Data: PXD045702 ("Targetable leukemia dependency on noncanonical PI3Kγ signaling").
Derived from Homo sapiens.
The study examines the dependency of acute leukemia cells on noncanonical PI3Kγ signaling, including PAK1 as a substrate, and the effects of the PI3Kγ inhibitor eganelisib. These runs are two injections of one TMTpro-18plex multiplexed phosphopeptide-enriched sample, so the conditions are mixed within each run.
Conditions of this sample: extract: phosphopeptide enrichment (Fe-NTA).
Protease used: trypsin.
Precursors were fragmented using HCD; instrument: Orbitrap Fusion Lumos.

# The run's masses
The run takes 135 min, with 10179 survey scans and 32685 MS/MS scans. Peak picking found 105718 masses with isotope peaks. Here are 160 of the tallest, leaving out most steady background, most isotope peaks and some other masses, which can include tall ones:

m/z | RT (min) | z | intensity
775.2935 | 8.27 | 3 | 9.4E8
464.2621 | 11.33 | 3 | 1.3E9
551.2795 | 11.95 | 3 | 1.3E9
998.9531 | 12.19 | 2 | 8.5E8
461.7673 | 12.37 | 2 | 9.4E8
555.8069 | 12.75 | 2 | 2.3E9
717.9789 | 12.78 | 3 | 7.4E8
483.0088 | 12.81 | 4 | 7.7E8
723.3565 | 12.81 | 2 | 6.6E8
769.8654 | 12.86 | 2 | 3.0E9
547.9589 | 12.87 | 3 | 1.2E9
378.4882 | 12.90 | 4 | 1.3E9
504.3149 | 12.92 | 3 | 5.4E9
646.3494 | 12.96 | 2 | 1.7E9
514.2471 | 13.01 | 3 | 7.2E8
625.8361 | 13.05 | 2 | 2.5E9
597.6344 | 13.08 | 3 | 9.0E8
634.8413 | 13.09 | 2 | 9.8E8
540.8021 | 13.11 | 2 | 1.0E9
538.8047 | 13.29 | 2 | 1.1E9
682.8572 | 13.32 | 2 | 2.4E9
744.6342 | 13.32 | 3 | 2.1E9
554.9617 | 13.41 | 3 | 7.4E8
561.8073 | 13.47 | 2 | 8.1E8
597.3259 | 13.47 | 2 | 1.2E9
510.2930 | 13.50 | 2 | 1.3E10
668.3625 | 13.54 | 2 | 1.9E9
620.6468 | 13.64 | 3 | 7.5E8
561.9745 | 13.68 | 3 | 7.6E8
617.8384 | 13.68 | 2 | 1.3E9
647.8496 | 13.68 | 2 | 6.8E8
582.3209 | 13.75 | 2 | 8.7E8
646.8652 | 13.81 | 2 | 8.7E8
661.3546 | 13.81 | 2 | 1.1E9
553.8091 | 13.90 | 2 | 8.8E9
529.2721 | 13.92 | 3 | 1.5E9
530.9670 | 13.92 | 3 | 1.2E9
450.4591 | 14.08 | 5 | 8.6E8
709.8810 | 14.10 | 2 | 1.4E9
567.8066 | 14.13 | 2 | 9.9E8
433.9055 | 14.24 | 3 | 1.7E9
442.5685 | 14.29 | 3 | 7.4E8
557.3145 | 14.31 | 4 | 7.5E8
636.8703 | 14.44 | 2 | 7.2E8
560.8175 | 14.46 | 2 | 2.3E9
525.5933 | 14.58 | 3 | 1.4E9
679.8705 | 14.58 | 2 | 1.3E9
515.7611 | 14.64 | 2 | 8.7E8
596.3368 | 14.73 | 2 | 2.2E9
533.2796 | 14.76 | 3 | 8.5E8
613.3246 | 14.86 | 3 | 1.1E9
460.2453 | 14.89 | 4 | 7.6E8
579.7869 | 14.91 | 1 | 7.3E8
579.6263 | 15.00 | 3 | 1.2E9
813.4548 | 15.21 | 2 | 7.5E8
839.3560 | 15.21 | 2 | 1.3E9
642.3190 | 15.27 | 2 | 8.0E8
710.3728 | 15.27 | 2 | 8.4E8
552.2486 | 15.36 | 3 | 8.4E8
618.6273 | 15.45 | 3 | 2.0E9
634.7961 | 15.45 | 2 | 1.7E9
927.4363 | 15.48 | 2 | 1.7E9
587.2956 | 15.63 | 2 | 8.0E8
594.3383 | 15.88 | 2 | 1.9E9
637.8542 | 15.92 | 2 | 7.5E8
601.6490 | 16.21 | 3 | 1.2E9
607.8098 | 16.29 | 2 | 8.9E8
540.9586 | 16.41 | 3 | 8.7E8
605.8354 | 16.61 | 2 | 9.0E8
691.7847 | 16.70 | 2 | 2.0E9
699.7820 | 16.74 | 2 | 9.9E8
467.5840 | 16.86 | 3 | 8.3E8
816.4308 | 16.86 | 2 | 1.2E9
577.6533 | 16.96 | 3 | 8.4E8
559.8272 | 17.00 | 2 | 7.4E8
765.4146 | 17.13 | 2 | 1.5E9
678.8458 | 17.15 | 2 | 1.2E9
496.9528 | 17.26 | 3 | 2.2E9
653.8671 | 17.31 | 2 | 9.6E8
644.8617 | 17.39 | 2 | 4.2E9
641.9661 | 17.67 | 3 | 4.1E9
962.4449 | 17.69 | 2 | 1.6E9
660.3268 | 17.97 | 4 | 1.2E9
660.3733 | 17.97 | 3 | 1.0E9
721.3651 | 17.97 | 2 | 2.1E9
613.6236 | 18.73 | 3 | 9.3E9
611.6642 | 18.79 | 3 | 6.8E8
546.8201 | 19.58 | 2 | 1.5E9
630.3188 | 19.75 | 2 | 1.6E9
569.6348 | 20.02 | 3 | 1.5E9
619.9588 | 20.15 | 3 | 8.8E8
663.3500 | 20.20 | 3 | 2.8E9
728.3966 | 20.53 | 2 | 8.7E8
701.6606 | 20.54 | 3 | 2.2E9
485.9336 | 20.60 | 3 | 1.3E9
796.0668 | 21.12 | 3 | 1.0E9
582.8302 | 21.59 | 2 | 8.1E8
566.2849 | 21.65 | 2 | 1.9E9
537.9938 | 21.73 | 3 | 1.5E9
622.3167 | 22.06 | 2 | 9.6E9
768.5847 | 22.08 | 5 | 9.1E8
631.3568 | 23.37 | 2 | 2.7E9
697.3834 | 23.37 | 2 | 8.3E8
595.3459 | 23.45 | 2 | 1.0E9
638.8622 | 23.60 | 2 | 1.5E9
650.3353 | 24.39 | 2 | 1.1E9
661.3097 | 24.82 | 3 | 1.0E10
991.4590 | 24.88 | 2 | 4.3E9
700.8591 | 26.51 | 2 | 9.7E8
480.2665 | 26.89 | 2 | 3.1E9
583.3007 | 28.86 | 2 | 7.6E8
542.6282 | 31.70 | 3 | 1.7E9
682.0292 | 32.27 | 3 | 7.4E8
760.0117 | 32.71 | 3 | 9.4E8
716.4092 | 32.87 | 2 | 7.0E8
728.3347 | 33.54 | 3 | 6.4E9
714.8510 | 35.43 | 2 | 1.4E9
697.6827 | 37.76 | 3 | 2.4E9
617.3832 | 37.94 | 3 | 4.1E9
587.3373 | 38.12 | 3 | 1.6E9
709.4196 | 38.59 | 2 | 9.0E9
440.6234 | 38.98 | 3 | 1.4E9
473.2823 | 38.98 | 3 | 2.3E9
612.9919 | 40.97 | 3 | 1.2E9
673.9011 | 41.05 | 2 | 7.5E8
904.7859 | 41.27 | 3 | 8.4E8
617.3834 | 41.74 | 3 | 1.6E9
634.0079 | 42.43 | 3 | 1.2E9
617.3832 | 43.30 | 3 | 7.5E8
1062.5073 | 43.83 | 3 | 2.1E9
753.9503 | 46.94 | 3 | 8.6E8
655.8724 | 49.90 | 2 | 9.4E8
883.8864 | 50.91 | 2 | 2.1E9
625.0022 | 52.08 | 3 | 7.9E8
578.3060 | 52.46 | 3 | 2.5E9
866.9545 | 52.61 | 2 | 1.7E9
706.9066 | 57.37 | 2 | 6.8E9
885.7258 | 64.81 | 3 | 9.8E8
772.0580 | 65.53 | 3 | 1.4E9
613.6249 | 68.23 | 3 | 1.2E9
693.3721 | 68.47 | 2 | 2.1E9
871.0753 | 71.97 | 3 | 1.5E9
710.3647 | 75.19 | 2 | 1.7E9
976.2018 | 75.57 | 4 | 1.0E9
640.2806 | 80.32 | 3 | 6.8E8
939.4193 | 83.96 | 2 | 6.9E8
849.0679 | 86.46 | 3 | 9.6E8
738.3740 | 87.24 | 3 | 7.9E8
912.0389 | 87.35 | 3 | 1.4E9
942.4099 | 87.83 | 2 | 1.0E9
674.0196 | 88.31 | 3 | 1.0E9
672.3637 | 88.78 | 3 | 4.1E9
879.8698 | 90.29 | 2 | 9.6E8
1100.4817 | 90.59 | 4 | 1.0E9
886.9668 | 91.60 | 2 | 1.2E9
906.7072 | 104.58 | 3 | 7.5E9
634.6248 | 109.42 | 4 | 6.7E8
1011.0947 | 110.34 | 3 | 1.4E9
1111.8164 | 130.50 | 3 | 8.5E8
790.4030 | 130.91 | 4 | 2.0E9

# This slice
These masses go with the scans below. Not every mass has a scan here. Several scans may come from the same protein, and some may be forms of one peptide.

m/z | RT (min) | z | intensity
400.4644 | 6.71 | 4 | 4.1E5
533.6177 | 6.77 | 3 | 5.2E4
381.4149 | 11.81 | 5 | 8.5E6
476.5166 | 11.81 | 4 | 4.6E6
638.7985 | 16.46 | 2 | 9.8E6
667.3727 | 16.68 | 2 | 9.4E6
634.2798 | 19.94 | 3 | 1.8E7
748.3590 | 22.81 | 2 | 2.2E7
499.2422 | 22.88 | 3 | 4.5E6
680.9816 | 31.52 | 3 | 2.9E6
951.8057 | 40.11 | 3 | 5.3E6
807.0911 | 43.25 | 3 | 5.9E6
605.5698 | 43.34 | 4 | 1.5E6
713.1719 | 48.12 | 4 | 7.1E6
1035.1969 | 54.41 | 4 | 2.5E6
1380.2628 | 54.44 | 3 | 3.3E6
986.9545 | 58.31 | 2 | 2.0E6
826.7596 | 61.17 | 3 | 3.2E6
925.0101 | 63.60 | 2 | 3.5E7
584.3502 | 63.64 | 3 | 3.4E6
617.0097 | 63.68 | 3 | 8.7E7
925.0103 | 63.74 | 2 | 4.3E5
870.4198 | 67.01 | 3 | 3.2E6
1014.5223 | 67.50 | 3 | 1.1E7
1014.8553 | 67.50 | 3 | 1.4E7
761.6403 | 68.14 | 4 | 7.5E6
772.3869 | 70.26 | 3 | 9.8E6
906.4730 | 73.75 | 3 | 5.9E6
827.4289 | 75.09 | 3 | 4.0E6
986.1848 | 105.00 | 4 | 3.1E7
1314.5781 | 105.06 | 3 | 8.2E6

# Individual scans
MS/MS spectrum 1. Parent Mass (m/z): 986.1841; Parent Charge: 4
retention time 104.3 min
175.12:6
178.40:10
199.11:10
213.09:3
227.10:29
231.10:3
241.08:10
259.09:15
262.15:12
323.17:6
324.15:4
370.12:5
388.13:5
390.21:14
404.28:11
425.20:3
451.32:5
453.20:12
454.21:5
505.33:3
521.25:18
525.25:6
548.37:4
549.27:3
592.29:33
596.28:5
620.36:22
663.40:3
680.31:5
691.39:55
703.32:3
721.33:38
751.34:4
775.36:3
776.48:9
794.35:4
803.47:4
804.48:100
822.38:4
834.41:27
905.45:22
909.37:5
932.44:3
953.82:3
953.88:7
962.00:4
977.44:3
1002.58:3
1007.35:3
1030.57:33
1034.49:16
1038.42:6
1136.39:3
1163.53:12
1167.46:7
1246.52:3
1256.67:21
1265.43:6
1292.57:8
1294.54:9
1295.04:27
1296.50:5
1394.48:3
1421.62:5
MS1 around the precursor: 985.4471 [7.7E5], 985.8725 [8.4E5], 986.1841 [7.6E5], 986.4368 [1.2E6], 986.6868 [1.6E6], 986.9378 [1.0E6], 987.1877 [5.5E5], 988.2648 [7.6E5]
Matches: {"(tmtpro)-VTDALPEPEPPGAMAAS(ph)EDEEEEEEALEAMQSR": "99%"}
Protein: Charged multivesicular body protein 3 (CHMP3, Q9Y3E7)
Identified fragments: y1 175.12, y2 262.15, y3 390.21, y4 521.25, y5 592.29, y6 721.33, y7 834.41, y8 905.45, y9 1034.49, y10 1163.53, y11 1292.57, y12 1421.62, b1 404.28, b2 505.33, b3 620.36, b4 691.39, b5 804.48, b7 1030.57, b9 1256.67, y6-H2O 703.32, y16-NH3²⁺ 953.88, y24-H3PO4²⁺ 1294.54, a4 663.40, a5 776.48, a7 1002.58, internal PE-CO 199.11, internal PE 227.10, internal EE-CO 231.10, internal EE-H2O 241.08, internal EE 259.09, internal PPGA 323.17, internal PEP 324.15, internal EEE-H2O 370.12, internal EEE 388.13, internal PEPE 453.20, internal PPGAM 454.21, internal PPGAMA 525.25, internal PEPPGA 549.27, y24-H3PO4²⁺+i 1295.04

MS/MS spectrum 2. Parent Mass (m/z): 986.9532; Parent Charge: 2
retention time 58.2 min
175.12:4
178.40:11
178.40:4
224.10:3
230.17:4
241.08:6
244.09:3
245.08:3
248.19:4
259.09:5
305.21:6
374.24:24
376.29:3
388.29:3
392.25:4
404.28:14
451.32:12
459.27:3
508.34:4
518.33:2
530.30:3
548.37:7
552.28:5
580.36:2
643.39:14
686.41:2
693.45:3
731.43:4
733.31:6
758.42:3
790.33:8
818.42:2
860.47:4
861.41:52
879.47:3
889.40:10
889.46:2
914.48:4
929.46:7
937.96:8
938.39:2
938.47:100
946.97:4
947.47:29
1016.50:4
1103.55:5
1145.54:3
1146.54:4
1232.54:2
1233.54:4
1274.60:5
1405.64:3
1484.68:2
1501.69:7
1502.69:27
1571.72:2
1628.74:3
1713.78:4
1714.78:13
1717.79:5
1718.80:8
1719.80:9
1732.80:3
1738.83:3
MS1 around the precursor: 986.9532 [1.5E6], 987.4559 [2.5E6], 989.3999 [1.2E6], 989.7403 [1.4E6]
Matches: {"(tmtpro)-S(ph)PMQEEEDLAAGVGR": "90%"}
Protein: Ubiquitin carboxyl-terminal hydrolase BAP1 (BAP1, Q92560)
Identified fragments: y1 175.12, y5 459.27, y6 530.30, y7 643.39, y8 758.42, y10 1016.50, y11 1145.54, y14 1501.69, b8-H3PO4 1232.54, p-H3PO4²⁺ 937.96, whole tag 305.21

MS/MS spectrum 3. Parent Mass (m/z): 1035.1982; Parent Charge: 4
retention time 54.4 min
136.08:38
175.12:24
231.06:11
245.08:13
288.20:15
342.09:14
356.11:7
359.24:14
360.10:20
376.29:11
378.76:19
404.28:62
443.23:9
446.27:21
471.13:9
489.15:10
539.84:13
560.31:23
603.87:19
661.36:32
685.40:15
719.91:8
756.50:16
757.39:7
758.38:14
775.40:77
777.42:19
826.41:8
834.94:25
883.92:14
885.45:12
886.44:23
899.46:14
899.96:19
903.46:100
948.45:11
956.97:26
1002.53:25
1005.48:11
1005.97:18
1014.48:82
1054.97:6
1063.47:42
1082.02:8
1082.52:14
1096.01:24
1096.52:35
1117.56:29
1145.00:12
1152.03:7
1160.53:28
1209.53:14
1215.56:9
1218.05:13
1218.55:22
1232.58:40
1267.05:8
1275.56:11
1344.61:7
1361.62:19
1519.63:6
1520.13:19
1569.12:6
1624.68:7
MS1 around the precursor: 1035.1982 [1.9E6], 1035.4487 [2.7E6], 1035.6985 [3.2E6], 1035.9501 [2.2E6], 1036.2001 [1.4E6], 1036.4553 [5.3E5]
Matches: {"(tmtpro)-VPVRPPQQYS(ph)DDEDDYEDDEEDDVQNTNSALR": "99%"}
Protein: Ubiquitin carboxyl-terminal hydrolase BAP1 (BAP1, Q92560)
Identified fragments: y1 175.12, y2 288.20, y3 359.24, y4 446.27, y5 560.31, y6 661.36, y7 775.40, y8 903.46, y9 1002.53, y10 1117.56, y11 1232.58, y12 1361.62, b1 404.28, b4 756.50, b4²⁺ 378.76, b7²⁺ 539.84, b8²⁺ 603.87, b9²⁺ 685.40, b11²⁺ 826.41, b12²⁺ 883.92, b13²⁺ 948.45, b14²⁺ 1005.97, b15²⁺ 1063.47, b16²⁺ 1145.00, b17²⁺ 1209.53, b18²⁺ 1267.05, y7-H2O 757.39, y7-NH3 758.38, y8-H2O 885.45, y8-NH3 886.44, y8-H2O²⁺ 443.23, y11-NH3 1215.56, y12-NH3 1344.61, b10-H3PO4²⁺ 719.91, b11-H3PO4²⁺ 777.42, b12-H3PO4²⁺ 834.94, b13-H3PO4²⁺ 899.46, b14-H3PO4²⁺ 956.97, b15-H3PO4²⁺ 1014.48, b15-NH3²⁺ 1054.97, b16-H3PO4²⁺ 1096.01, b17-H3PO4²⁺ 1160.53, b18-H3PO4²⁺ 1218.05, b19-H3PO4²⁺ 1275.56, b23-H3PO4²⁺ 1519.63, a1 376.29, internal DD 231.06, internal DE 245.08, internal DDE-H2O 342.09, internal DDE 360.10, internal EDDE 489.15, imm. Y 136.08, b13-H3PO4²⁺+i 899.96, b16-H3PO4²⁺+i 1096.52, b18-H3PO4²⁺+i 1218.55, b23-H3PO4²⁺+i 1520.13

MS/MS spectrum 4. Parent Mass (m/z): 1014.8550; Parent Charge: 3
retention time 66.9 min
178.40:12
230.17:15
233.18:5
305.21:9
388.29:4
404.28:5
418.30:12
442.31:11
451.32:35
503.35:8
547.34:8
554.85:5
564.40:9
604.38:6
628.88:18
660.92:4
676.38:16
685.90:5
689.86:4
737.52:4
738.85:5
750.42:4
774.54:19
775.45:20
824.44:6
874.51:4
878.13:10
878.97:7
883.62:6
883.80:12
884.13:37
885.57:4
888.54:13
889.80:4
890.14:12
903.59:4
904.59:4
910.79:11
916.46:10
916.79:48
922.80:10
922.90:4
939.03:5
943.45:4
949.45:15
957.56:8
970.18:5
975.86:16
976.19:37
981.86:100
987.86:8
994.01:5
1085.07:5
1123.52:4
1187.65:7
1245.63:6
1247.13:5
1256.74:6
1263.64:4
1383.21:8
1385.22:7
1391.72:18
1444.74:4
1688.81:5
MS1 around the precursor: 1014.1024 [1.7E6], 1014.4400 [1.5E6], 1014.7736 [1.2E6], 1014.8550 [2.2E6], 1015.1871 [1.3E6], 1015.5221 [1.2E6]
Matches: {"(tmtpro)-LEEVLS(ph)TEGAEENGNSDK(tmtpro)K(tmtpro) at M+1": "95%"}
Protein: Protein phosphatase 1G (PPM1G, O15355)
Identified fragments: y1 451.32, y2 883.62, y2²⁺ 442.31, y6 1256.74, y6²⁺ 628.88, y7²⁺ 685.90, y8²⁺ 750.42, y11²⁺ 878.97, y13²⁺ 994.01, b1 418.30, b2 547.34, b3 676.38, b4 775.45, b5 888.54, y15-H3PO4²⁺ 1085.07, y18-H3PO4²⁺ 1263.64, b6-H3PO4 957.56, b8-H3PO4 1187.65, b11-H3PO4 1444.74, b18-H3PO4²⁺ 1247.13, p-H3PO4³⁺ 981.86, whole tag 305.21

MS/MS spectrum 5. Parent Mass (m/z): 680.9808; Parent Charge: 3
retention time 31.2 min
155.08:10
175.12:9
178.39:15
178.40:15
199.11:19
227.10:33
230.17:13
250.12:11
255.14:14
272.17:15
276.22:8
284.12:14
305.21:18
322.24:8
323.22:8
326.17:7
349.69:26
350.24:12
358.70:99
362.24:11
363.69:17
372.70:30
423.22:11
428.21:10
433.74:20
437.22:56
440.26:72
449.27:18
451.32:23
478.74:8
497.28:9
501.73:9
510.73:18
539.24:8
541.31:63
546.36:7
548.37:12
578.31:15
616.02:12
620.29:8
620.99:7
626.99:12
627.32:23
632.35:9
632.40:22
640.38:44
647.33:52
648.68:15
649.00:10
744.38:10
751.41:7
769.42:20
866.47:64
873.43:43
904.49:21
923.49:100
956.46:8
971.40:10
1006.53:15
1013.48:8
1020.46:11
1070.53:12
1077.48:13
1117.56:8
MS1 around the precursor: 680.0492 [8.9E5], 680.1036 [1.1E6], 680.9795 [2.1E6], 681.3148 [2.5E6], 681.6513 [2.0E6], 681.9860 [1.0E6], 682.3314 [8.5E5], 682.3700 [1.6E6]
Matches: {"(tmtpro)-GSES(ph)PEM(ox)GPEVTPAPR": "99%"}
Protein: DNA-binding protein RFX5 (RFX5, P48382)
Identified fragments: y1 175.12, y2 272.17, y4 440.26, y5 541.31, y6 640.38, y7 769.42, y8 866.47, y8²⁺ 433.74, y9 923.49, y10 1070.53, b1 362.24, b2 449.27, b3 578.31, b6 971.40, y2-NH3 255.14, y7-H2O 751.41, y10-CH4SO 1006.53, b4-H3PO4 647.33, b5-H3PO4 744.38, b6-H3PO4 873.43, b7-H3PO4 1020.46, b8-H3PO4 1077.48, internal GP 155.08, internal TP 199.11, internal PE 227.10, internal GPE 284.12, internal PEV 326.17, whole tag 305.21

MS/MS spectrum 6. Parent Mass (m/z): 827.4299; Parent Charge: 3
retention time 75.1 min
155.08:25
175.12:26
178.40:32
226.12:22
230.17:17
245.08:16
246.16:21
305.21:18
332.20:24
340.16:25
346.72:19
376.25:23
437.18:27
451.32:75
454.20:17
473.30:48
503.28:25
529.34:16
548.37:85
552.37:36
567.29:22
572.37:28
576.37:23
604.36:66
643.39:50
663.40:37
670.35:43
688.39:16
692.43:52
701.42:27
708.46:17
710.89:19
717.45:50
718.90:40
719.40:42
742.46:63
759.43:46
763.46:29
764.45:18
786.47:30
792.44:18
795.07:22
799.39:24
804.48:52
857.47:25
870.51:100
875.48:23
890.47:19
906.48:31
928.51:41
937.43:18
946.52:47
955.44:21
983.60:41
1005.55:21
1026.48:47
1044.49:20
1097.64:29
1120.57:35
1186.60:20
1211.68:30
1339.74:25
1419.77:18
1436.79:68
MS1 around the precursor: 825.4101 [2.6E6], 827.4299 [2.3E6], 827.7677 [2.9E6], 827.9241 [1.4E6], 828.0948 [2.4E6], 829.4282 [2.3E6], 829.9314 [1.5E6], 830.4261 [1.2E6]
Matches: {"(tmtpro)-S(ph)VVESSAPGANNLQVNALVAR": "99%"}
Protein: DNA-binding protein RFX5 (RFX5, P48382)
Identified fragments: y1 175.12, y2 246.16, y5 529.34, y6 643.39, y7 742.46, y8 870.51, y9 983.60, y10 1097.64, y11 1211.68, y13 1339.74, y14 1436.79, y14²⁺ 718.90, b3 670.35, b4 799.39, b7 1044.49, y14-NH3 1419.77, b2-H3PO4 473.30, b3-H3PO4 572.37, b4-H3PO4 701.42, b6-H3PO4 875.48, b6-H2O 955.44, b7-H3PO4 946.52, b7-H2O 1026.48, internal PG 155.08, internal APG 226.12, internal PGAN 340.16, internal PGANN 454.20, internal PGANNL 567.29, whole tag 305.21, y14²⁺+i 719.40

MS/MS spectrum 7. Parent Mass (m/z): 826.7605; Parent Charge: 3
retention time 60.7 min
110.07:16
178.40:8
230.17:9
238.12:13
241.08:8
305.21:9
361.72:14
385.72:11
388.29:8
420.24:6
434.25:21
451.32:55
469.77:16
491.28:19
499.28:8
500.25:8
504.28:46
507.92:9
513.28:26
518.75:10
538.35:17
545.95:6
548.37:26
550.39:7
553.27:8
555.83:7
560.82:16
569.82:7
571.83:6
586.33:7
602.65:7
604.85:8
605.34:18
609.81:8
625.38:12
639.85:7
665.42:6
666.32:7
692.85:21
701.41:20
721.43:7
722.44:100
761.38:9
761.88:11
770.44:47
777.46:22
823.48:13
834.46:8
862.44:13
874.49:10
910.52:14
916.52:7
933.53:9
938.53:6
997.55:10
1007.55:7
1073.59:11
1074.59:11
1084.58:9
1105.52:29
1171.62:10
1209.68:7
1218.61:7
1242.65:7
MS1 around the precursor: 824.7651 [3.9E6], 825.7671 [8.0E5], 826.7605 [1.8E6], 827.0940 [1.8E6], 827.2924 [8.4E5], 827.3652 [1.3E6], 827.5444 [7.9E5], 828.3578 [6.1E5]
Matches: {"(tmtpro)-DAPIS(ph)PASIASSSSTPSSK(tmtpro)": "99%"}
Protein: Transducin-like enhancer protein 4 (TLE4, Q04727)
Identified fragments: y1 451.32, y2 538.35, y3 625.38, y4 722.44, y4²⁺ 361.72, y5 823.48, y6 910.52, y7 997.55, y8 1084.58, y9 1171.62, y10 1242.65, b1 420.24, b2 491.28, b4 701.41, b5-H3PO4 770.44, b7-H3PO4 938.53, b8-H2O 1105.52, b9-H2O 1218.61, b10-H3PO4 1209.68, whole tag 305.21

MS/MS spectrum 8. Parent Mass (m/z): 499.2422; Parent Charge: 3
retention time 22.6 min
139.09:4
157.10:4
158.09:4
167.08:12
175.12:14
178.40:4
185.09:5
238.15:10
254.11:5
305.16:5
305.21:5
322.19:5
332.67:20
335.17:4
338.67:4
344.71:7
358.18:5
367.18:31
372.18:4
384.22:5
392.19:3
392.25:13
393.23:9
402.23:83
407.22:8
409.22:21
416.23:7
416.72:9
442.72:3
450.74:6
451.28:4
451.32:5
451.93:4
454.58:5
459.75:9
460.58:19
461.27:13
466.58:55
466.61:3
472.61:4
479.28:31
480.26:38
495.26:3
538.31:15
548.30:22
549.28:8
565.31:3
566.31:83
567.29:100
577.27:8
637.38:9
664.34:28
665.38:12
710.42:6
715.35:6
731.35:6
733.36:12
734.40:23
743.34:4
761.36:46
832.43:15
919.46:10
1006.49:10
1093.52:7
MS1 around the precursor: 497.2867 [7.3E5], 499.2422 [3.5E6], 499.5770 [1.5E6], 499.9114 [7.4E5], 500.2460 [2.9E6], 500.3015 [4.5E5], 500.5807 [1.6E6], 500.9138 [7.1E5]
Matches: {"(tmtpro)-SSSVS(ph)PSASFR": "99%"}
Protein: Transducin-like enhancer protein 4 (TLE4, Q04727)
Identified fragments: y1 175.12, y2 322.19, y3 409.22, y4 480.26, y5 567.29, y6 664.34, y6²⁺ 332.67, b1 392.25, b2 479.28, b3 566.31, b4 665.38, y1-NH3 158.09, y2-NH3 305.16, y3-NH3 392.19, y5-H2O 549.28, y7-H3PO4 733.36, y7-H3PO4²⁺ 367.18, y8-H3PO4 832.43, y8-H3PO4²⁺ 416.72, y9-H3PO4 919.46, y10-H3PO4 1006.49, b2-H2O 461.27, b3-H2O 548.30, b5-H3PO4 734.40, a2 451.28, a3 538.31, a4 637.38, p-H3PO4³⁺ 466.58, internal PS-CO 157.10, internal PS-H2O 167.08, internal PS 185.09, whole tag 305.21

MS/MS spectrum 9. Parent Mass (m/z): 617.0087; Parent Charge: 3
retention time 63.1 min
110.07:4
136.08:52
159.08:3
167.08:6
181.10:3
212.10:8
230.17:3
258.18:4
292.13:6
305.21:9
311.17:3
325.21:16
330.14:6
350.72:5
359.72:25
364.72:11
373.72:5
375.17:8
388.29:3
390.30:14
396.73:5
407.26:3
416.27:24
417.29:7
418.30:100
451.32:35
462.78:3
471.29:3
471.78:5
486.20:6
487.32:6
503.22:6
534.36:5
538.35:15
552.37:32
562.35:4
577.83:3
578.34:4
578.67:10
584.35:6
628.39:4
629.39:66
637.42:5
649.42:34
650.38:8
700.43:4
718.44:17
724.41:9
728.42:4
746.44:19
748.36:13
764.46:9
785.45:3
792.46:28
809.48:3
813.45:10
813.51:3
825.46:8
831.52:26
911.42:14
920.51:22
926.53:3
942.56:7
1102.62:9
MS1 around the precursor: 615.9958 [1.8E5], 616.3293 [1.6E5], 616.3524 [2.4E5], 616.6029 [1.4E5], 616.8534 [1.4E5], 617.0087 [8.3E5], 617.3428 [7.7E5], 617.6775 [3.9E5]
Matches: {"(tmtpro)-IPNYQLS(ph)PTK(tmtpro)": "99%"}
Protein: Nibrin (NBN, O60934)
Identified fragments: y1 451.32, y2 552.37, y3 649.42, y3²⁺ 325.21, b1 418.30, b3 629.39, b4 792.46, b5 920.51, y2-H2O 534.36, y4-H3PO4 718.44, y4-H3PO4²⁺ 359.72, y5-H3PO4 831.52, y5-H3PO4²⁺ 416.27, b7-H3PO4 1102.62, a1 390.30, a4 764.46, p-H3PO4³⁺ 584.35, internal PN 212.10, internal YQ 292.13, internal PNY 375.17, internal PNYQ 503.22, imm. Y 136.08, whole tag 305.21

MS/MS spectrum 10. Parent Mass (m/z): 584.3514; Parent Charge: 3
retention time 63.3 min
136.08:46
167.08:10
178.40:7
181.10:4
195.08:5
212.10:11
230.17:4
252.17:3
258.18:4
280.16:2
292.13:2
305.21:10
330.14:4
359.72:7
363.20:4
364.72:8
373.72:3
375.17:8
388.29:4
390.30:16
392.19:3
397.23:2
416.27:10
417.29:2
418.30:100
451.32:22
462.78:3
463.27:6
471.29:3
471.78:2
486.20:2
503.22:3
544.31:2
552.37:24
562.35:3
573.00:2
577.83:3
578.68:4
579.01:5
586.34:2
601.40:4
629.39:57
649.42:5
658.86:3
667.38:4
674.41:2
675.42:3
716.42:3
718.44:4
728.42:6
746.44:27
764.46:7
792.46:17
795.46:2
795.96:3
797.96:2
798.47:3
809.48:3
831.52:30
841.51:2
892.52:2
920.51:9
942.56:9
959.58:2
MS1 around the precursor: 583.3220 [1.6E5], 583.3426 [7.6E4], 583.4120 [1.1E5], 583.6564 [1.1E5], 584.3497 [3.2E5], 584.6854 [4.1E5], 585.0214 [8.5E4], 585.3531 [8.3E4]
Relative to scan 9, this peptide measures about 97.97 Da lighter. Recurring here: that scan's b1, b3, b4, b5, y1, y2 and y3.
Matches: {"(tmtpro)-IPNYQLS(-h2o)PTK(tmtpro)": "90%"}
Protein: Nibrin (NBN, O60934)
Identified fragments: y1 451.32, y2 552.37, y3 649.42, y4 718.44, y4²⁺ 359.72, y5 831.52, y5²⁺ 416.27, y6 959.58, y9²⁺ 667.38, b1 418.30, b3 629.39, b4 792.46, b5 920.51, y6-NH3 942.56, y6-H2O²⁺ 471.29, y6-NH3²⁺ 471.78, y9-NH3²⁺ 658.86, a1 390.30, a3 601.40, a4 764.46, a5 892.52, p-NH3³⁺ 578.68, internal S(-h2o)P 167.08, internal PN 212.10, internal LS(-h2o)P 280.16, internal YQ 292.13, internal PNY 375.17, internal PNYQ 503.22, imm. Y 136.08, whole tag 305.21, p-NH3³⁺+i 579.01

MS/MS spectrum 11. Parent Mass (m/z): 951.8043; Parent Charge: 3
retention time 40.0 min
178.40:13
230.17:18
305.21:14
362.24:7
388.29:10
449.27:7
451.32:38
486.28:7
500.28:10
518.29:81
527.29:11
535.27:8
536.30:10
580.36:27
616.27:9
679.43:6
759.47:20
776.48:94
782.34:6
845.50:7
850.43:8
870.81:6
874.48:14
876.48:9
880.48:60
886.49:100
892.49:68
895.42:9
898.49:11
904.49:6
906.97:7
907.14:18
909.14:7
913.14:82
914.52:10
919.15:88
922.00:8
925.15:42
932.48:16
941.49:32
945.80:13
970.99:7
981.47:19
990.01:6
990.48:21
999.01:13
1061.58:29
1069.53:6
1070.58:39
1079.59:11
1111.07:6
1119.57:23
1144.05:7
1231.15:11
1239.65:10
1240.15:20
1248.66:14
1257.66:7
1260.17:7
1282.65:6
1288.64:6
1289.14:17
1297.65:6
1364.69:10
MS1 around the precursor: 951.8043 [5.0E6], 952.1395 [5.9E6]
Matches: {"(tmtpro)-GSS(ph)PSIRPIQGSQGSSS(ph)PVEK(tmtpro)": "85%", "(tmtpro)-GSS(ph)PSIRPIQGSQGSS(ph)SPVEK(tmtpro)": "5%"}
The fragments leave the site open.
Protein: Ubiquitin carboxyl-terminal hydrolase BAP1 (BAP1, Q92560)
Identified fragments, assuming the first: y1 451.32, y2 580.36, y3 679.43, y4 776.48, y15²⁺ 970.99, y18²⁺ 1119.57, b1 362.24, b2 449.27, b3 616.27, b7 1069.53, b7²⁺ 535.27, y5-H3PO4 845.50, y15-H3PO4²⁺ 922.00, y18-H3PO4²⁺ 1070.58, y18-NH3²⁺ 1111.07, b3-H3PO4 518.29, b5-H2O 782.34, b6-H2O 895.42, b7-H3PO4²⁺ 486.28, b16-H3PO4²⁺ 906.97, b17-H3PO4²⁺ 990.48, p-H3PO4³⁺ 919.15, p-H2O³⁺ 945.80, whole tag 305.21

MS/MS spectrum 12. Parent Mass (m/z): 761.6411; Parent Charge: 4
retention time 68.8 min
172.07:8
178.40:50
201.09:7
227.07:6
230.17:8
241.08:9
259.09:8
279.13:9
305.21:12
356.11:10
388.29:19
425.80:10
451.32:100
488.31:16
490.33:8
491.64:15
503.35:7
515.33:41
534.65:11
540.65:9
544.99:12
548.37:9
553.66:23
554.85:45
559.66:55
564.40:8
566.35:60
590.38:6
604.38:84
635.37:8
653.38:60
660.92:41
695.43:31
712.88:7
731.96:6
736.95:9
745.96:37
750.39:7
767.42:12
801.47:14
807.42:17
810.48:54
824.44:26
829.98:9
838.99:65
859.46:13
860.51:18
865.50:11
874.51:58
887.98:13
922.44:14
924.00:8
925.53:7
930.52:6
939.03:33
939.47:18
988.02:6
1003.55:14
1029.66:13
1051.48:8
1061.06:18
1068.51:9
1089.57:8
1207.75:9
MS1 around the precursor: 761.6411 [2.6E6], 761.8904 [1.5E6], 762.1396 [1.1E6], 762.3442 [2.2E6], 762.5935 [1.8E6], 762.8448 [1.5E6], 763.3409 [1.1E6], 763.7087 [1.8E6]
Matches: {"(tmtpro)-K(tmtpro)LEEVLST(ph)EGAEEN(deam)GNSDK(tmtpro) at M+1": "90%"}
Protein: Protein phosphatase 1G (PPM1G, O15355)
Identified fragments: y1 451.32, y2 566.35, y3 653.38, y4 767.42, y5 824.44, y6 939.47, y7 1068.51, b2²⁺ 425.80, b3²⁺ 490.33, b4²⁺ 554.85, b5 1207.75, b5²⁺ 604.38, b6²⁺ 660.92, b9²⁺ 859.46, b10²⁺ 887.98, b12²⁺ 988.02, y3-H2O 635.37, y4-NH3 750.39, y5-NH3 807.42, y6-NH3 922.44, y7-NH3 1051.48, b7-H2O²⁺ 695.43, b8-H3PO4²⁺ 745.96, b9-H3PO4²⁺ 810.48, b10-H3PO4²⁺ 838.99, b11-H3PO4²⁺ 874.51, b12-H3PO4²⁺ 939.03, b13-H3PO4²⁺ 1003.55, b14-H3PO4²⁺ 1061.06, b15-H3PO4²⁺ 1089.57, internal GN 172.07, internal AE 201.09, internal EE-H2O 241.08, internal EE 259.09, whole tag 305.21

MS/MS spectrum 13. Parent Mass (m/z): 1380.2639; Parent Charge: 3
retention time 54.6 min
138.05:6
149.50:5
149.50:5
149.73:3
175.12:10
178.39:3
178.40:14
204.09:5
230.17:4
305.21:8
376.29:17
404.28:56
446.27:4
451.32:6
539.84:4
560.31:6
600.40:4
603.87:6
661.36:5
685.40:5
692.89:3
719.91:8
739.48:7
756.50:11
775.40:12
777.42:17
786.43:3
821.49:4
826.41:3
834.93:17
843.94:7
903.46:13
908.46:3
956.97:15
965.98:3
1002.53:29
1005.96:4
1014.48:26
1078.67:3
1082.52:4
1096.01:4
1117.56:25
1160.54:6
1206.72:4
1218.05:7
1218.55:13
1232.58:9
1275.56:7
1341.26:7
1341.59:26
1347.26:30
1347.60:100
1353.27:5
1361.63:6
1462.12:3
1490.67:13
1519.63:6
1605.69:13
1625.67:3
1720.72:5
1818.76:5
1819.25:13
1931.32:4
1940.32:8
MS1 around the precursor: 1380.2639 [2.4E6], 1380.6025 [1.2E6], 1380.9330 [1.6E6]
Matches: {"(tmtpro)-VPVRPPQQYS(ph)DDEDDYEDDEEDDVQNTNSALR at M+1": "99%"}
Protein: Ubiquitin carboxyl-terminal hydrolase BAP1 (BAP1, Q92560)
Identified fragments: y1 175.12, y4 446.27, y5 560.31, y6 661.36, y7 775.40, y8 903.46, y9 1002.53, y10 1117.56, y11 1232.58, y12 1361.63, y13 1490.67, y14 1605.69, y15 1720.72, b1 404.28, b3 600.40, b4 756.50, b7 1078.67, b7²⁺ 539.84, b8 1206.72, b8²⁺ 603.87, b9²⁺ 685.40, b11²⁺ 826.41, b14²⁺ 1005.96, y31-H3PO4²⁺ 1818.76, b4-NH3 739.48, b10-H3PO4²⁺ 719.91, b11-H3PO4²⁺ 777.42, b12-H3PO4²⁺ 834.93, b14-H3PO4²⁺ 956.97, b15-H3PO4²⁺ 1014.48, b16-H3PO4²⁺ 1096.01, b17-H3PO4²⁺ 1160.54, b18-H3PO4²⁺ 1218.05, b19-H3PO4²⁺ 1275.56, b22-H3PO4²⁺ 1462.12, b23-H3PO4²⁺ 1519.63, a1 376.29, p-H3PO4³⁺ 1347.26, whole tag 305.21, b18-H3PO4²⁺+i 1218.55, p-H3PO4³⁺+i 1347.60, y31-H3PO4²⁺+i 1819.25

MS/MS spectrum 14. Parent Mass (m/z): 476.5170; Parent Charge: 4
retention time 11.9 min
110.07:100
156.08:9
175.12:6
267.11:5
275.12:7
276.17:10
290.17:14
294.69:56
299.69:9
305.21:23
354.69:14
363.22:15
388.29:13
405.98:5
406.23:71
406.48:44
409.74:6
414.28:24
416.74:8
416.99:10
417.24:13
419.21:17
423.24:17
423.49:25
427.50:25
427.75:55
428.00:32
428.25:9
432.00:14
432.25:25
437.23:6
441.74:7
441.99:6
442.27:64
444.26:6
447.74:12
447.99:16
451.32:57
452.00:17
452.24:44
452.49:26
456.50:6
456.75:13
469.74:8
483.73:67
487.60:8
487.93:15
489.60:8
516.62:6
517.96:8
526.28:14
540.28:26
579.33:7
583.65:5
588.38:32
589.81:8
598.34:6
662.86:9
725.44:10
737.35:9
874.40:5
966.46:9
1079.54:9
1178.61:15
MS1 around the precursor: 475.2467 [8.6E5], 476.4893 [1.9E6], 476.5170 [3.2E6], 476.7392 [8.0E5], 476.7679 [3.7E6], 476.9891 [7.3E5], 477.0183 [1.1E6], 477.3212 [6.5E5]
Matches: {"(tmtpro)-HHEEEIVHHK(tmtpro)": "99%"}
Protein: ATPase inhibitor, mitochondrial (ATP5IF1, Q9UII2)
Identified fragments: y1 451.32, y2 588.38, y2²⁺ 294.69, y3 725.44, y3²⁺ 363.22, y7²⁺ 598.34, y8²⁺ 662.86, y9³⁺ 487.93, b1 442.27, b2 579.33, b2²⁺ 290.17, b3²⁺ 354.69, b4²⁺ 419.21, b5 966.46, b5²⁺ 483.73, b6 1079.54, b6²⁺ 540.28, b7 1178.61, b7²⁺ 589.81, a1 414.28, internal HE 267.11, internal HH 275.12, imm. H 110.07, whole tag 305.21

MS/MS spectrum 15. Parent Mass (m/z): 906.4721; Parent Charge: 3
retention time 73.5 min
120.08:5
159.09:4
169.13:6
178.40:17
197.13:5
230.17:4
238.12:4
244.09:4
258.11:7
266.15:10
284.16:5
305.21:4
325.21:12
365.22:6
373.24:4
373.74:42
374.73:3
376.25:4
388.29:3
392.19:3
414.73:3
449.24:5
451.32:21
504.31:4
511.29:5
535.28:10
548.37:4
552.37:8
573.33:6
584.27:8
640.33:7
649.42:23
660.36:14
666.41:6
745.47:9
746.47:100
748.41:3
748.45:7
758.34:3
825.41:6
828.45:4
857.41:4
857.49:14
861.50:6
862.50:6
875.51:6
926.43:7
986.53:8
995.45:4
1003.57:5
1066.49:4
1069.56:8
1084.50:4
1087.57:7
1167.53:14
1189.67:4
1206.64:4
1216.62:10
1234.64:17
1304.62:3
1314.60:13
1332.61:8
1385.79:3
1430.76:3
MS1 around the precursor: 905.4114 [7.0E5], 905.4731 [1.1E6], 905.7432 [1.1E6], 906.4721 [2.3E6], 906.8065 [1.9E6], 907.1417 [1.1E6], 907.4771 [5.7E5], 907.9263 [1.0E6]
Matches: {"(tmtpro)-AQSS(ph)PASATFPVSVQEPPTK(tmtpro)": "50%", "(tmtpro)-AQS(ph)SPASATFPVSVQEPPTK(tmtpro)": "50%"}
The fragments leave the site open.
Protein: Histone deacetylase 4 (HDAC4, P56524)
Identified fragments, assuming the first: y1 451.32, y2 552.37, y3 649.42, y3²⁺ 325.21, y4 746.47, y4²⁺ 373.74, y5 875.51, y6 1003.57, y8 1189.67, y10 1385.79, b1 376.25, b2 504.31, b4 758.34, b6 926.43, b8 1084.50, b10 1332.61, b3-H2O 573.33, b4-H3PO4 660.36, b6-H3PO4 828.45, b7-H2O 995.45, b8-H2O 1066.49, b9-H3PO4 1087.57, b9-H2O 1167.53, b10-H3PO4 1234.64, b10-H2O 1314.60, b12-H3PO4 1430.76, a10 1304.62, internal PV-CO 169.13, internal PV 197.13, internal QE 258.11, internal PVS-H2O 266.15, internal PVS 284.16, internal PVSVQ 511.29, internal PVSVQE 640.33, imm. F 120.08, whole tag 305.21

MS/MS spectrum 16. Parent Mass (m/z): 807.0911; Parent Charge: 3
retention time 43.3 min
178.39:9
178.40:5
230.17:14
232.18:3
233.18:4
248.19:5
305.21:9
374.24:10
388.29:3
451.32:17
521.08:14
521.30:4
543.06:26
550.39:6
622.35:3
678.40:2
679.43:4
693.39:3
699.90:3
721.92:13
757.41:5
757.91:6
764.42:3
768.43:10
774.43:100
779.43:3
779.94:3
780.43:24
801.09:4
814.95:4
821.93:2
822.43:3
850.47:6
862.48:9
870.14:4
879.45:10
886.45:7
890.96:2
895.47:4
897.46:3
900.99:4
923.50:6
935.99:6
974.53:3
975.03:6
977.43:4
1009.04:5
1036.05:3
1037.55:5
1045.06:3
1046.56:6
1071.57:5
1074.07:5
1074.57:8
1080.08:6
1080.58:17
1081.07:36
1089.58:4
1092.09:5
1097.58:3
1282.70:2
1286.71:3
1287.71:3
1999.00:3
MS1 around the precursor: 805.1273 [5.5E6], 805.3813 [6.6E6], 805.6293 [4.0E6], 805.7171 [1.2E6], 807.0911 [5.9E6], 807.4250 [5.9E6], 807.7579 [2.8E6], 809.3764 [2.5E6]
Matches: {"(tmtpro)-S(ph)FTAADSK(tmtpro)DEEVK(tmtpro)": "98%"}
Protein: Solute carrier family 66 member 2 (SLC66A2, Q8N2U9)
Identified fragments: y1 451.32, y2 550.39, y3 679.43, y5 923.50, y6²⁺ 678.40, y7²⁺ 721.92, y8²⁺ 779.43, y9²⁺ 814.95, y10²⁺ 850.47, y11²⁺ 900.99, y12²⁺ 974.53, b6 977.43, b2-H3PO4 521.30, b3-H3PO4 622.35, b4-H3PO4 693.39, b5-H3PO4 764.42, b6-H3PO4 879.45, b8-H3PO4²⁺ 699.90, b9-H3PO4²⁺ 757.41, b10-H3PO4²⁺ 821.93, b11-H3PO4²⁺ 886.45, b12-H3PO4²⁺ 935.99, p-H3PO4³⁺ 774.43, p-H2O³⁺ 801.09, whole tag 305.21, b9-H3PO4²⁺+i 757.91, y8²⁺+i 779.94, b10-H3PO4²⁺+i 822.43, y12²⁺+i 975.03

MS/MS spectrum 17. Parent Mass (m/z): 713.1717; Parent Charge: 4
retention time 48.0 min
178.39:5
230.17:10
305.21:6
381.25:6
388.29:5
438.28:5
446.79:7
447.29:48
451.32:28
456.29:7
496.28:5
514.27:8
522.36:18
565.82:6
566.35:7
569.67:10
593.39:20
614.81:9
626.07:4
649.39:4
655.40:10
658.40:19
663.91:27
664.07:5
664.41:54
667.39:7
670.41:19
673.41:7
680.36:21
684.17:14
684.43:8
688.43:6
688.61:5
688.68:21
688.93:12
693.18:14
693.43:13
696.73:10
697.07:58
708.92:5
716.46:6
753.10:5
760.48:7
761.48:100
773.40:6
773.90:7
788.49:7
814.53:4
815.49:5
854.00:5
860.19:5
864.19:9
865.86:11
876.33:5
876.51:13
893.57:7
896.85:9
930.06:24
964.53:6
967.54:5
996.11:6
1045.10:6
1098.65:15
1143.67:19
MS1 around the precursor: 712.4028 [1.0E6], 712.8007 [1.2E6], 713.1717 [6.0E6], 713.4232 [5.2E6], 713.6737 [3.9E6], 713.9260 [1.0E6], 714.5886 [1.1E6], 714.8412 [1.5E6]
Matches: {"(tmtpro)-K(tmtpro)SS(ph)PSVK(tmtpro)PAVDPAAAK(tmtpro)": "95%"}
Protein: Anamorsin (CIAPIN1, Q6FI81)
Identified fragments: y1 451.32, y2 522.36, y3 593.39, y5 761.48, y5²⁺ 381.25, y6 876.51, y9 1143.67, y10²⁺ 788.49, y13²⁺ 930.06, b3²⁺ 496.28, b7²⁺ 854.00, b7³⁺ 569.67, b11²⁺ 1045.10, b11³⁺ 697.07, b13³⁺ 753.10, b3-H3PO4 893.57, b3-H3PO4²⁺ 447.29, b11-H3PO4²⁺ 996.11, p-H3PO4⁴⁺ 688.68, p-NH3⁴⁺ 708.92, internal PSVK(tmtpro) 716.46, whole tag 305.21, p-H3PO4⁴⁺+i 688.93

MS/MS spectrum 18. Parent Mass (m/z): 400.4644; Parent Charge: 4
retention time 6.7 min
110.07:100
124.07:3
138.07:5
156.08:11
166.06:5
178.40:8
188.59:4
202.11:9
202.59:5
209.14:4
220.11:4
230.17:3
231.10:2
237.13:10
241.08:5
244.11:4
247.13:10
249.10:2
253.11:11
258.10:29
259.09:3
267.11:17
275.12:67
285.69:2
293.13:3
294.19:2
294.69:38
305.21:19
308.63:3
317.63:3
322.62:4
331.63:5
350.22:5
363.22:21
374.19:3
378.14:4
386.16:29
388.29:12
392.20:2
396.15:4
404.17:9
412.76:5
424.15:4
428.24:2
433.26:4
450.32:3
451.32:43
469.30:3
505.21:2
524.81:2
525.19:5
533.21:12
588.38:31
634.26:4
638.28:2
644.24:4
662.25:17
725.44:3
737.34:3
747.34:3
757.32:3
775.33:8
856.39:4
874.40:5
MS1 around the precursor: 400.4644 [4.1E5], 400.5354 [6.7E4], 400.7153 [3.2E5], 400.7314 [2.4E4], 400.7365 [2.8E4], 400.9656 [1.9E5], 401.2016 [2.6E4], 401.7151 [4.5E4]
Compared with scan 14, this peptide measures about 304.21 Da lighter. Shared peaks include that scan's y1, y2, y2²⁺, y3 and y3²⁺. Moved by the same mass, divided by the ion's charge: scan 14's b2 to 275.12, b2²⁺ to 138.07, b3²⁺ to 202.59, b4²⁺ to 267.11, b5 to 662.25.
Matches: {"HHEEEIVHHK(tmtpro)": "99%"}
Protein: ATPase inhibitor, mitochondrial (ATP5IF1, Q9UII2)
Identified fragments: y1 451.32, y2 588.38, y2²⁺ 294.69, y3 725.44, y3²⁺ 363.22, y4²⁺ 412.76, y5²⁺ 469.30, b2 275.12, b2²⁺ 138.07, b3 404.17, b3²⁺ 202.59, b4 533.21, b4²⁺ 267.11, b5 662.25, b5²⁺ 331.63, b6 775.33, b7 874.40, y6-H2O²⁺ 524.81, b3-H2O 386.16, b5-H2O 644.24, b5-H2O²⁺ 322.62, b6-H2O 757.32, b7-H2O 856.39, a2 247.13, a4 505.21, a5 634.26, a6 747.34, internal VH-CO 209.14, internal EE-CO 231.10, internal VH 237.13, internal EE-H2O 241.08, internal EE 259.09, internal IVH 350.22, internal VHH 374.19, internal HEE-H2O 378.14, internal HEE 396.15, internal HEEE 525.19, imm. H 110.07, whole tag 305.21

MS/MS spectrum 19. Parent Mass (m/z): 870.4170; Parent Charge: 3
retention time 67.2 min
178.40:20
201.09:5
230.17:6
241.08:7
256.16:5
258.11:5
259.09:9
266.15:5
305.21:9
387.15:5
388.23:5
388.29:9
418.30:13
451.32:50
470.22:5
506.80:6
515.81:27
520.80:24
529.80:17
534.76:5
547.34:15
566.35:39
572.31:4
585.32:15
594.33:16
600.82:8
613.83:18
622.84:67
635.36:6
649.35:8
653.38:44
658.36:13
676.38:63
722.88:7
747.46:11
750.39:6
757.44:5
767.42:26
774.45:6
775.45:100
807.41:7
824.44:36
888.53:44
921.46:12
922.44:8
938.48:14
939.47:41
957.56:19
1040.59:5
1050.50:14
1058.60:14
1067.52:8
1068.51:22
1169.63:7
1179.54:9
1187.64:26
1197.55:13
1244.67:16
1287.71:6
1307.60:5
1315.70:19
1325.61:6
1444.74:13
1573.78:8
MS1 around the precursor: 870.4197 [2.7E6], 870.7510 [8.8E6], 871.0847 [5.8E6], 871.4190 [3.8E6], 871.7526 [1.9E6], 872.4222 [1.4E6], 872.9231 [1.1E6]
Matches: {"(tmtpro)-LEEVLS(ph)TEGAEENGNSDK(tmtpro)": "75%", "(tmtpro)-LEEVLST(ph)EGAEENGNSDK(tmtpro)": "20%"}
The fragments leave the site open.
Protein: Protein phosphatase 1G (PPM1G, O15355)
Identified fragments, assuming the first: y1 451.32, y2 566.35, y3 653.38, y4 767.42, y5 824.44, y6 938.48, y7 1067.52, b1 418.30, b2 547.34, b3 676.38, b4 775.45, b5 888.53, y3-H2O 635.36, y4-NH3 750.39, y5-NH3 807.41, y6-NH3 921.46, y7-NH3 1050.50, y8-NH3 1179.54, y10-NH3 1307.60, b4-H2O 757.44, b6-H3PO4 957.56, b7-H3PO4 1058.60, b8-H3PO4 1187.64, b9-H3PO4 1244.67, b10-H3PO4 1315.70, b11-H3PO4 1444.74, b12-H3PO4 1573.78, a4 747.46, internal AE 201.09, internal EE-H2O 241.08, internal EGA 258.11, internal EE 259.09, internal EGAE 387.15, whole tag 305.21

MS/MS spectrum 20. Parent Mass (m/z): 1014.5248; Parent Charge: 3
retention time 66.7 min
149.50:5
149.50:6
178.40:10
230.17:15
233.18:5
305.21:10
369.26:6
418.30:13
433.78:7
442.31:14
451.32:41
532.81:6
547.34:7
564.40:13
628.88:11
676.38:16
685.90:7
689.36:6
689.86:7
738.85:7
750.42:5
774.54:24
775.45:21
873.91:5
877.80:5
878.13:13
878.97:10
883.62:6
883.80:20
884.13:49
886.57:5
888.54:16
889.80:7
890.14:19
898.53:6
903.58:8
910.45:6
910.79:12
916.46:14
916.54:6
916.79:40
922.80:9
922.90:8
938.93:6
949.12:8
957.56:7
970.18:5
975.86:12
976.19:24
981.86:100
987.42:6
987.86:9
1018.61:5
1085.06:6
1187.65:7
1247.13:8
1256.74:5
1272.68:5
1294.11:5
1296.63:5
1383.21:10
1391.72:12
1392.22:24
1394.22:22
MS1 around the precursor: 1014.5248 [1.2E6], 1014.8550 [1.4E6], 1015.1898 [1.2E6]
Matches: {"(tmtpro)-LEEVLS(ph)TEGAEENGNSDK(tmtpro)K(tmtpro)": "80%", "(tmtpro)-LEEVLST(ph)EGAEENGNSDK(tmtpro)K(tmtpro)": "20%"}
The fragments leave the site open.
Protein: Protein phosphatase 1G (PPM1G, O15355)
Identified fragments, assuming the first: y1 451.32, y2 883.62, y2²⁺ 442.31, y6 1256.74, y6²⁺ 628.88, y7²⁺ 685.90, y8²⁺ 750.42, y11²⁺ 878.97, b1 418.30, b2 547.34, b3 676.38, b4 775.45, b5 888.54, y15-H3PO4²⁺ 1085.06, b6-H3PO4 957.56, b8-H3PO4 1187.65, b18-H3PO4²⁺ 1247.13, p-H3PO4³⁺ 981.86, whole tag 305.21

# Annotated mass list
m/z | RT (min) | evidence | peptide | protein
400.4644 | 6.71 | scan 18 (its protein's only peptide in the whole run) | HHEEEIVHHK(tmtpro) | ATP5IF1 (rests on one peptide)
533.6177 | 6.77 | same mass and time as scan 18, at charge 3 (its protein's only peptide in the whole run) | HHEEEIVHHK(tmtpro) | ATP5IF1 (rests on one peptide)
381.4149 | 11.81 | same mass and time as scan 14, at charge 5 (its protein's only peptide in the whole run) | (tmtpro)-HHEEEIVHHK(tmtpro) | ATP5IF1 (rests on one peptide)
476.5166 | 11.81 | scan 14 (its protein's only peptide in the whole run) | (tmtpro)-HHEEEIVHHK(tmtpro) | ATP5IF1 (rests on one peptide)
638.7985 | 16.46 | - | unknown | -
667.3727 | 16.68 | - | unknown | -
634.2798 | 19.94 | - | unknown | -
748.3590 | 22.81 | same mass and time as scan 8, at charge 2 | (tmtpro)-SSSVS(ph)PSASFR | TLE4
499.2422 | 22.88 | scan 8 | (tmtpro)-SSSVS(ph)PSASFR | TLE4
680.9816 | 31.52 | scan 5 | (tmtpro)-GSES(ph)PEM(ox)GPEVTPAPR | RFX5
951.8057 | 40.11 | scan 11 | (tmtpro)-GSS(ph)PSIRPIQGSQGSSS(ph)PVEK(tmtpro) (site uncertain) | BAP1
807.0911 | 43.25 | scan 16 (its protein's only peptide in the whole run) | (tmtpro)-S(ph)FTAADSK(tmtpro)DEEVK(tmtpro) | SLC66A2 (rests on one peptide)
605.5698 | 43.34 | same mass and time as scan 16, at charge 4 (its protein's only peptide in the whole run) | (tmtpro)-S(ph)FTAADSK(tmtpro)DEEVK(tmtpro) | SLC66A2 (rests on one peptide)
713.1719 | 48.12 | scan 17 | (tmtpro)-K(tmtpro)SS(ph)PSVK(tmtpro)PAVDPAAAK(tmtpro) | CIAPIN1
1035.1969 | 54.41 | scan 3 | (tmtpro)-VPVRPPQQYS(ph)DDEDDYEDDEEDDVQNTNSALR | BAP1
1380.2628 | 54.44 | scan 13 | (tmtpro)-VPVRPPQQYS(ph)DDEDDYEDDEEDDVQNTNSALR at M+1 | BAP1
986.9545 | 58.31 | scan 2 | (tmtpro)-S(ph)PMQEEEDLAAGVGR | BAP1
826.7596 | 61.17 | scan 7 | (tmtpro)-DAPIS(ph)PASIASSSSTPSSK(tmtpro) | TLE4
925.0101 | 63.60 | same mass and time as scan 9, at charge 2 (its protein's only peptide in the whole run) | (tmtpro)-IPNYQLS(ph)PTK(tmtpro) | NBN (rests on one peptide)
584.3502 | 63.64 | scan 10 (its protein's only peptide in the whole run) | (tmtpro)-IPNYQLS(-h2o)PTK(tmtpro) | NBN (rests on one peptide)
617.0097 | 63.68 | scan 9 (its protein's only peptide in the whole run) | (tmtpro)-IPNYQLS(ph)PTK(tmtpro) | NBN (rests on one peptide)
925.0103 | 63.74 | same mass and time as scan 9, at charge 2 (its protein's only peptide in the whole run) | (tmtpro)-IPNYQLS(ph)PTK(tmtpro) | NBN (rests on one peptide)
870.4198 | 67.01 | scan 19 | (tmtpro)-LEEVLS(ph)TEGAEENGNSDK(tmtpro) (site uncertain) | PPM1G
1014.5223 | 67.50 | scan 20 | (tmtpro)-LEEVLS(ph)TEGAEENGNSDK(tmtpro)K(tmtpro) (site uncertain) | PPM1G
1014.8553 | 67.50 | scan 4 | (tmtpro)-LEEVLS(ph)TEGAEENGNSDK(tmtpro)K(tmtpro) at M+1 | PPM1G
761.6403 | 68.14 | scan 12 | (tmtpro)-K(tmtpro)LEEVLST(ph)EGAEEN(deam)GNSDK(tmtpro) at M+1 | PPM1G
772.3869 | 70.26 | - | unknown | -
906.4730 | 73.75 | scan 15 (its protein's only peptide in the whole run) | (tmtpro)-AQSS(ph)PASATFPVSVQEPPTK(tmtpro) (site uncertain) | HDAC4 (rests on one peptide)
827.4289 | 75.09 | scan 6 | (tmtpro)-S(ph)VVESSAPGANNLQVNALVAR | RFX5
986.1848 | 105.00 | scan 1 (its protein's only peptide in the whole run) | (tmtpro)-VTDALPEPEPPGAMAAS(ph)EDEEEEEEALEAMQSR | CHMP3 (rests on one peptide)
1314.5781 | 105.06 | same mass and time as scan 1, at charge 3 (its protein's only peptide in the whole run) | (tmtpro)-VTDALPEPEPPGAMAAS(ph)EDEEEEEEALEAMQSR | CHMP3 (rests on one peptide)

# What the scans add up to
- Scans 2, 3, 11 and 13: 3 peptides of Ubiquitin carboxyl-terminal hydrolase BAP1 (BAP1, Q92560). These scans cover residues 369-383, 386-417 and 581-601 of its 729 residues.
- Scans 4, 12, 19 and 20: 3 peptides of Protein phosphatase 1G (PPM1G, O15355). These scans cover residues 521-540 of its 546 residues.
- Scans 5 and 6: 2 peptides of DNA-binding protein RFX5 (RFX5, P48382). These scans cover residues 182-197 and 308-328 of its 616 residues.
- Scans 7 and 8: 2 peptides of Transducin-like enhancer protein 4 (TLE4, Q04727). These scans cover residues 204-214 and 288-306 of its 773 residues.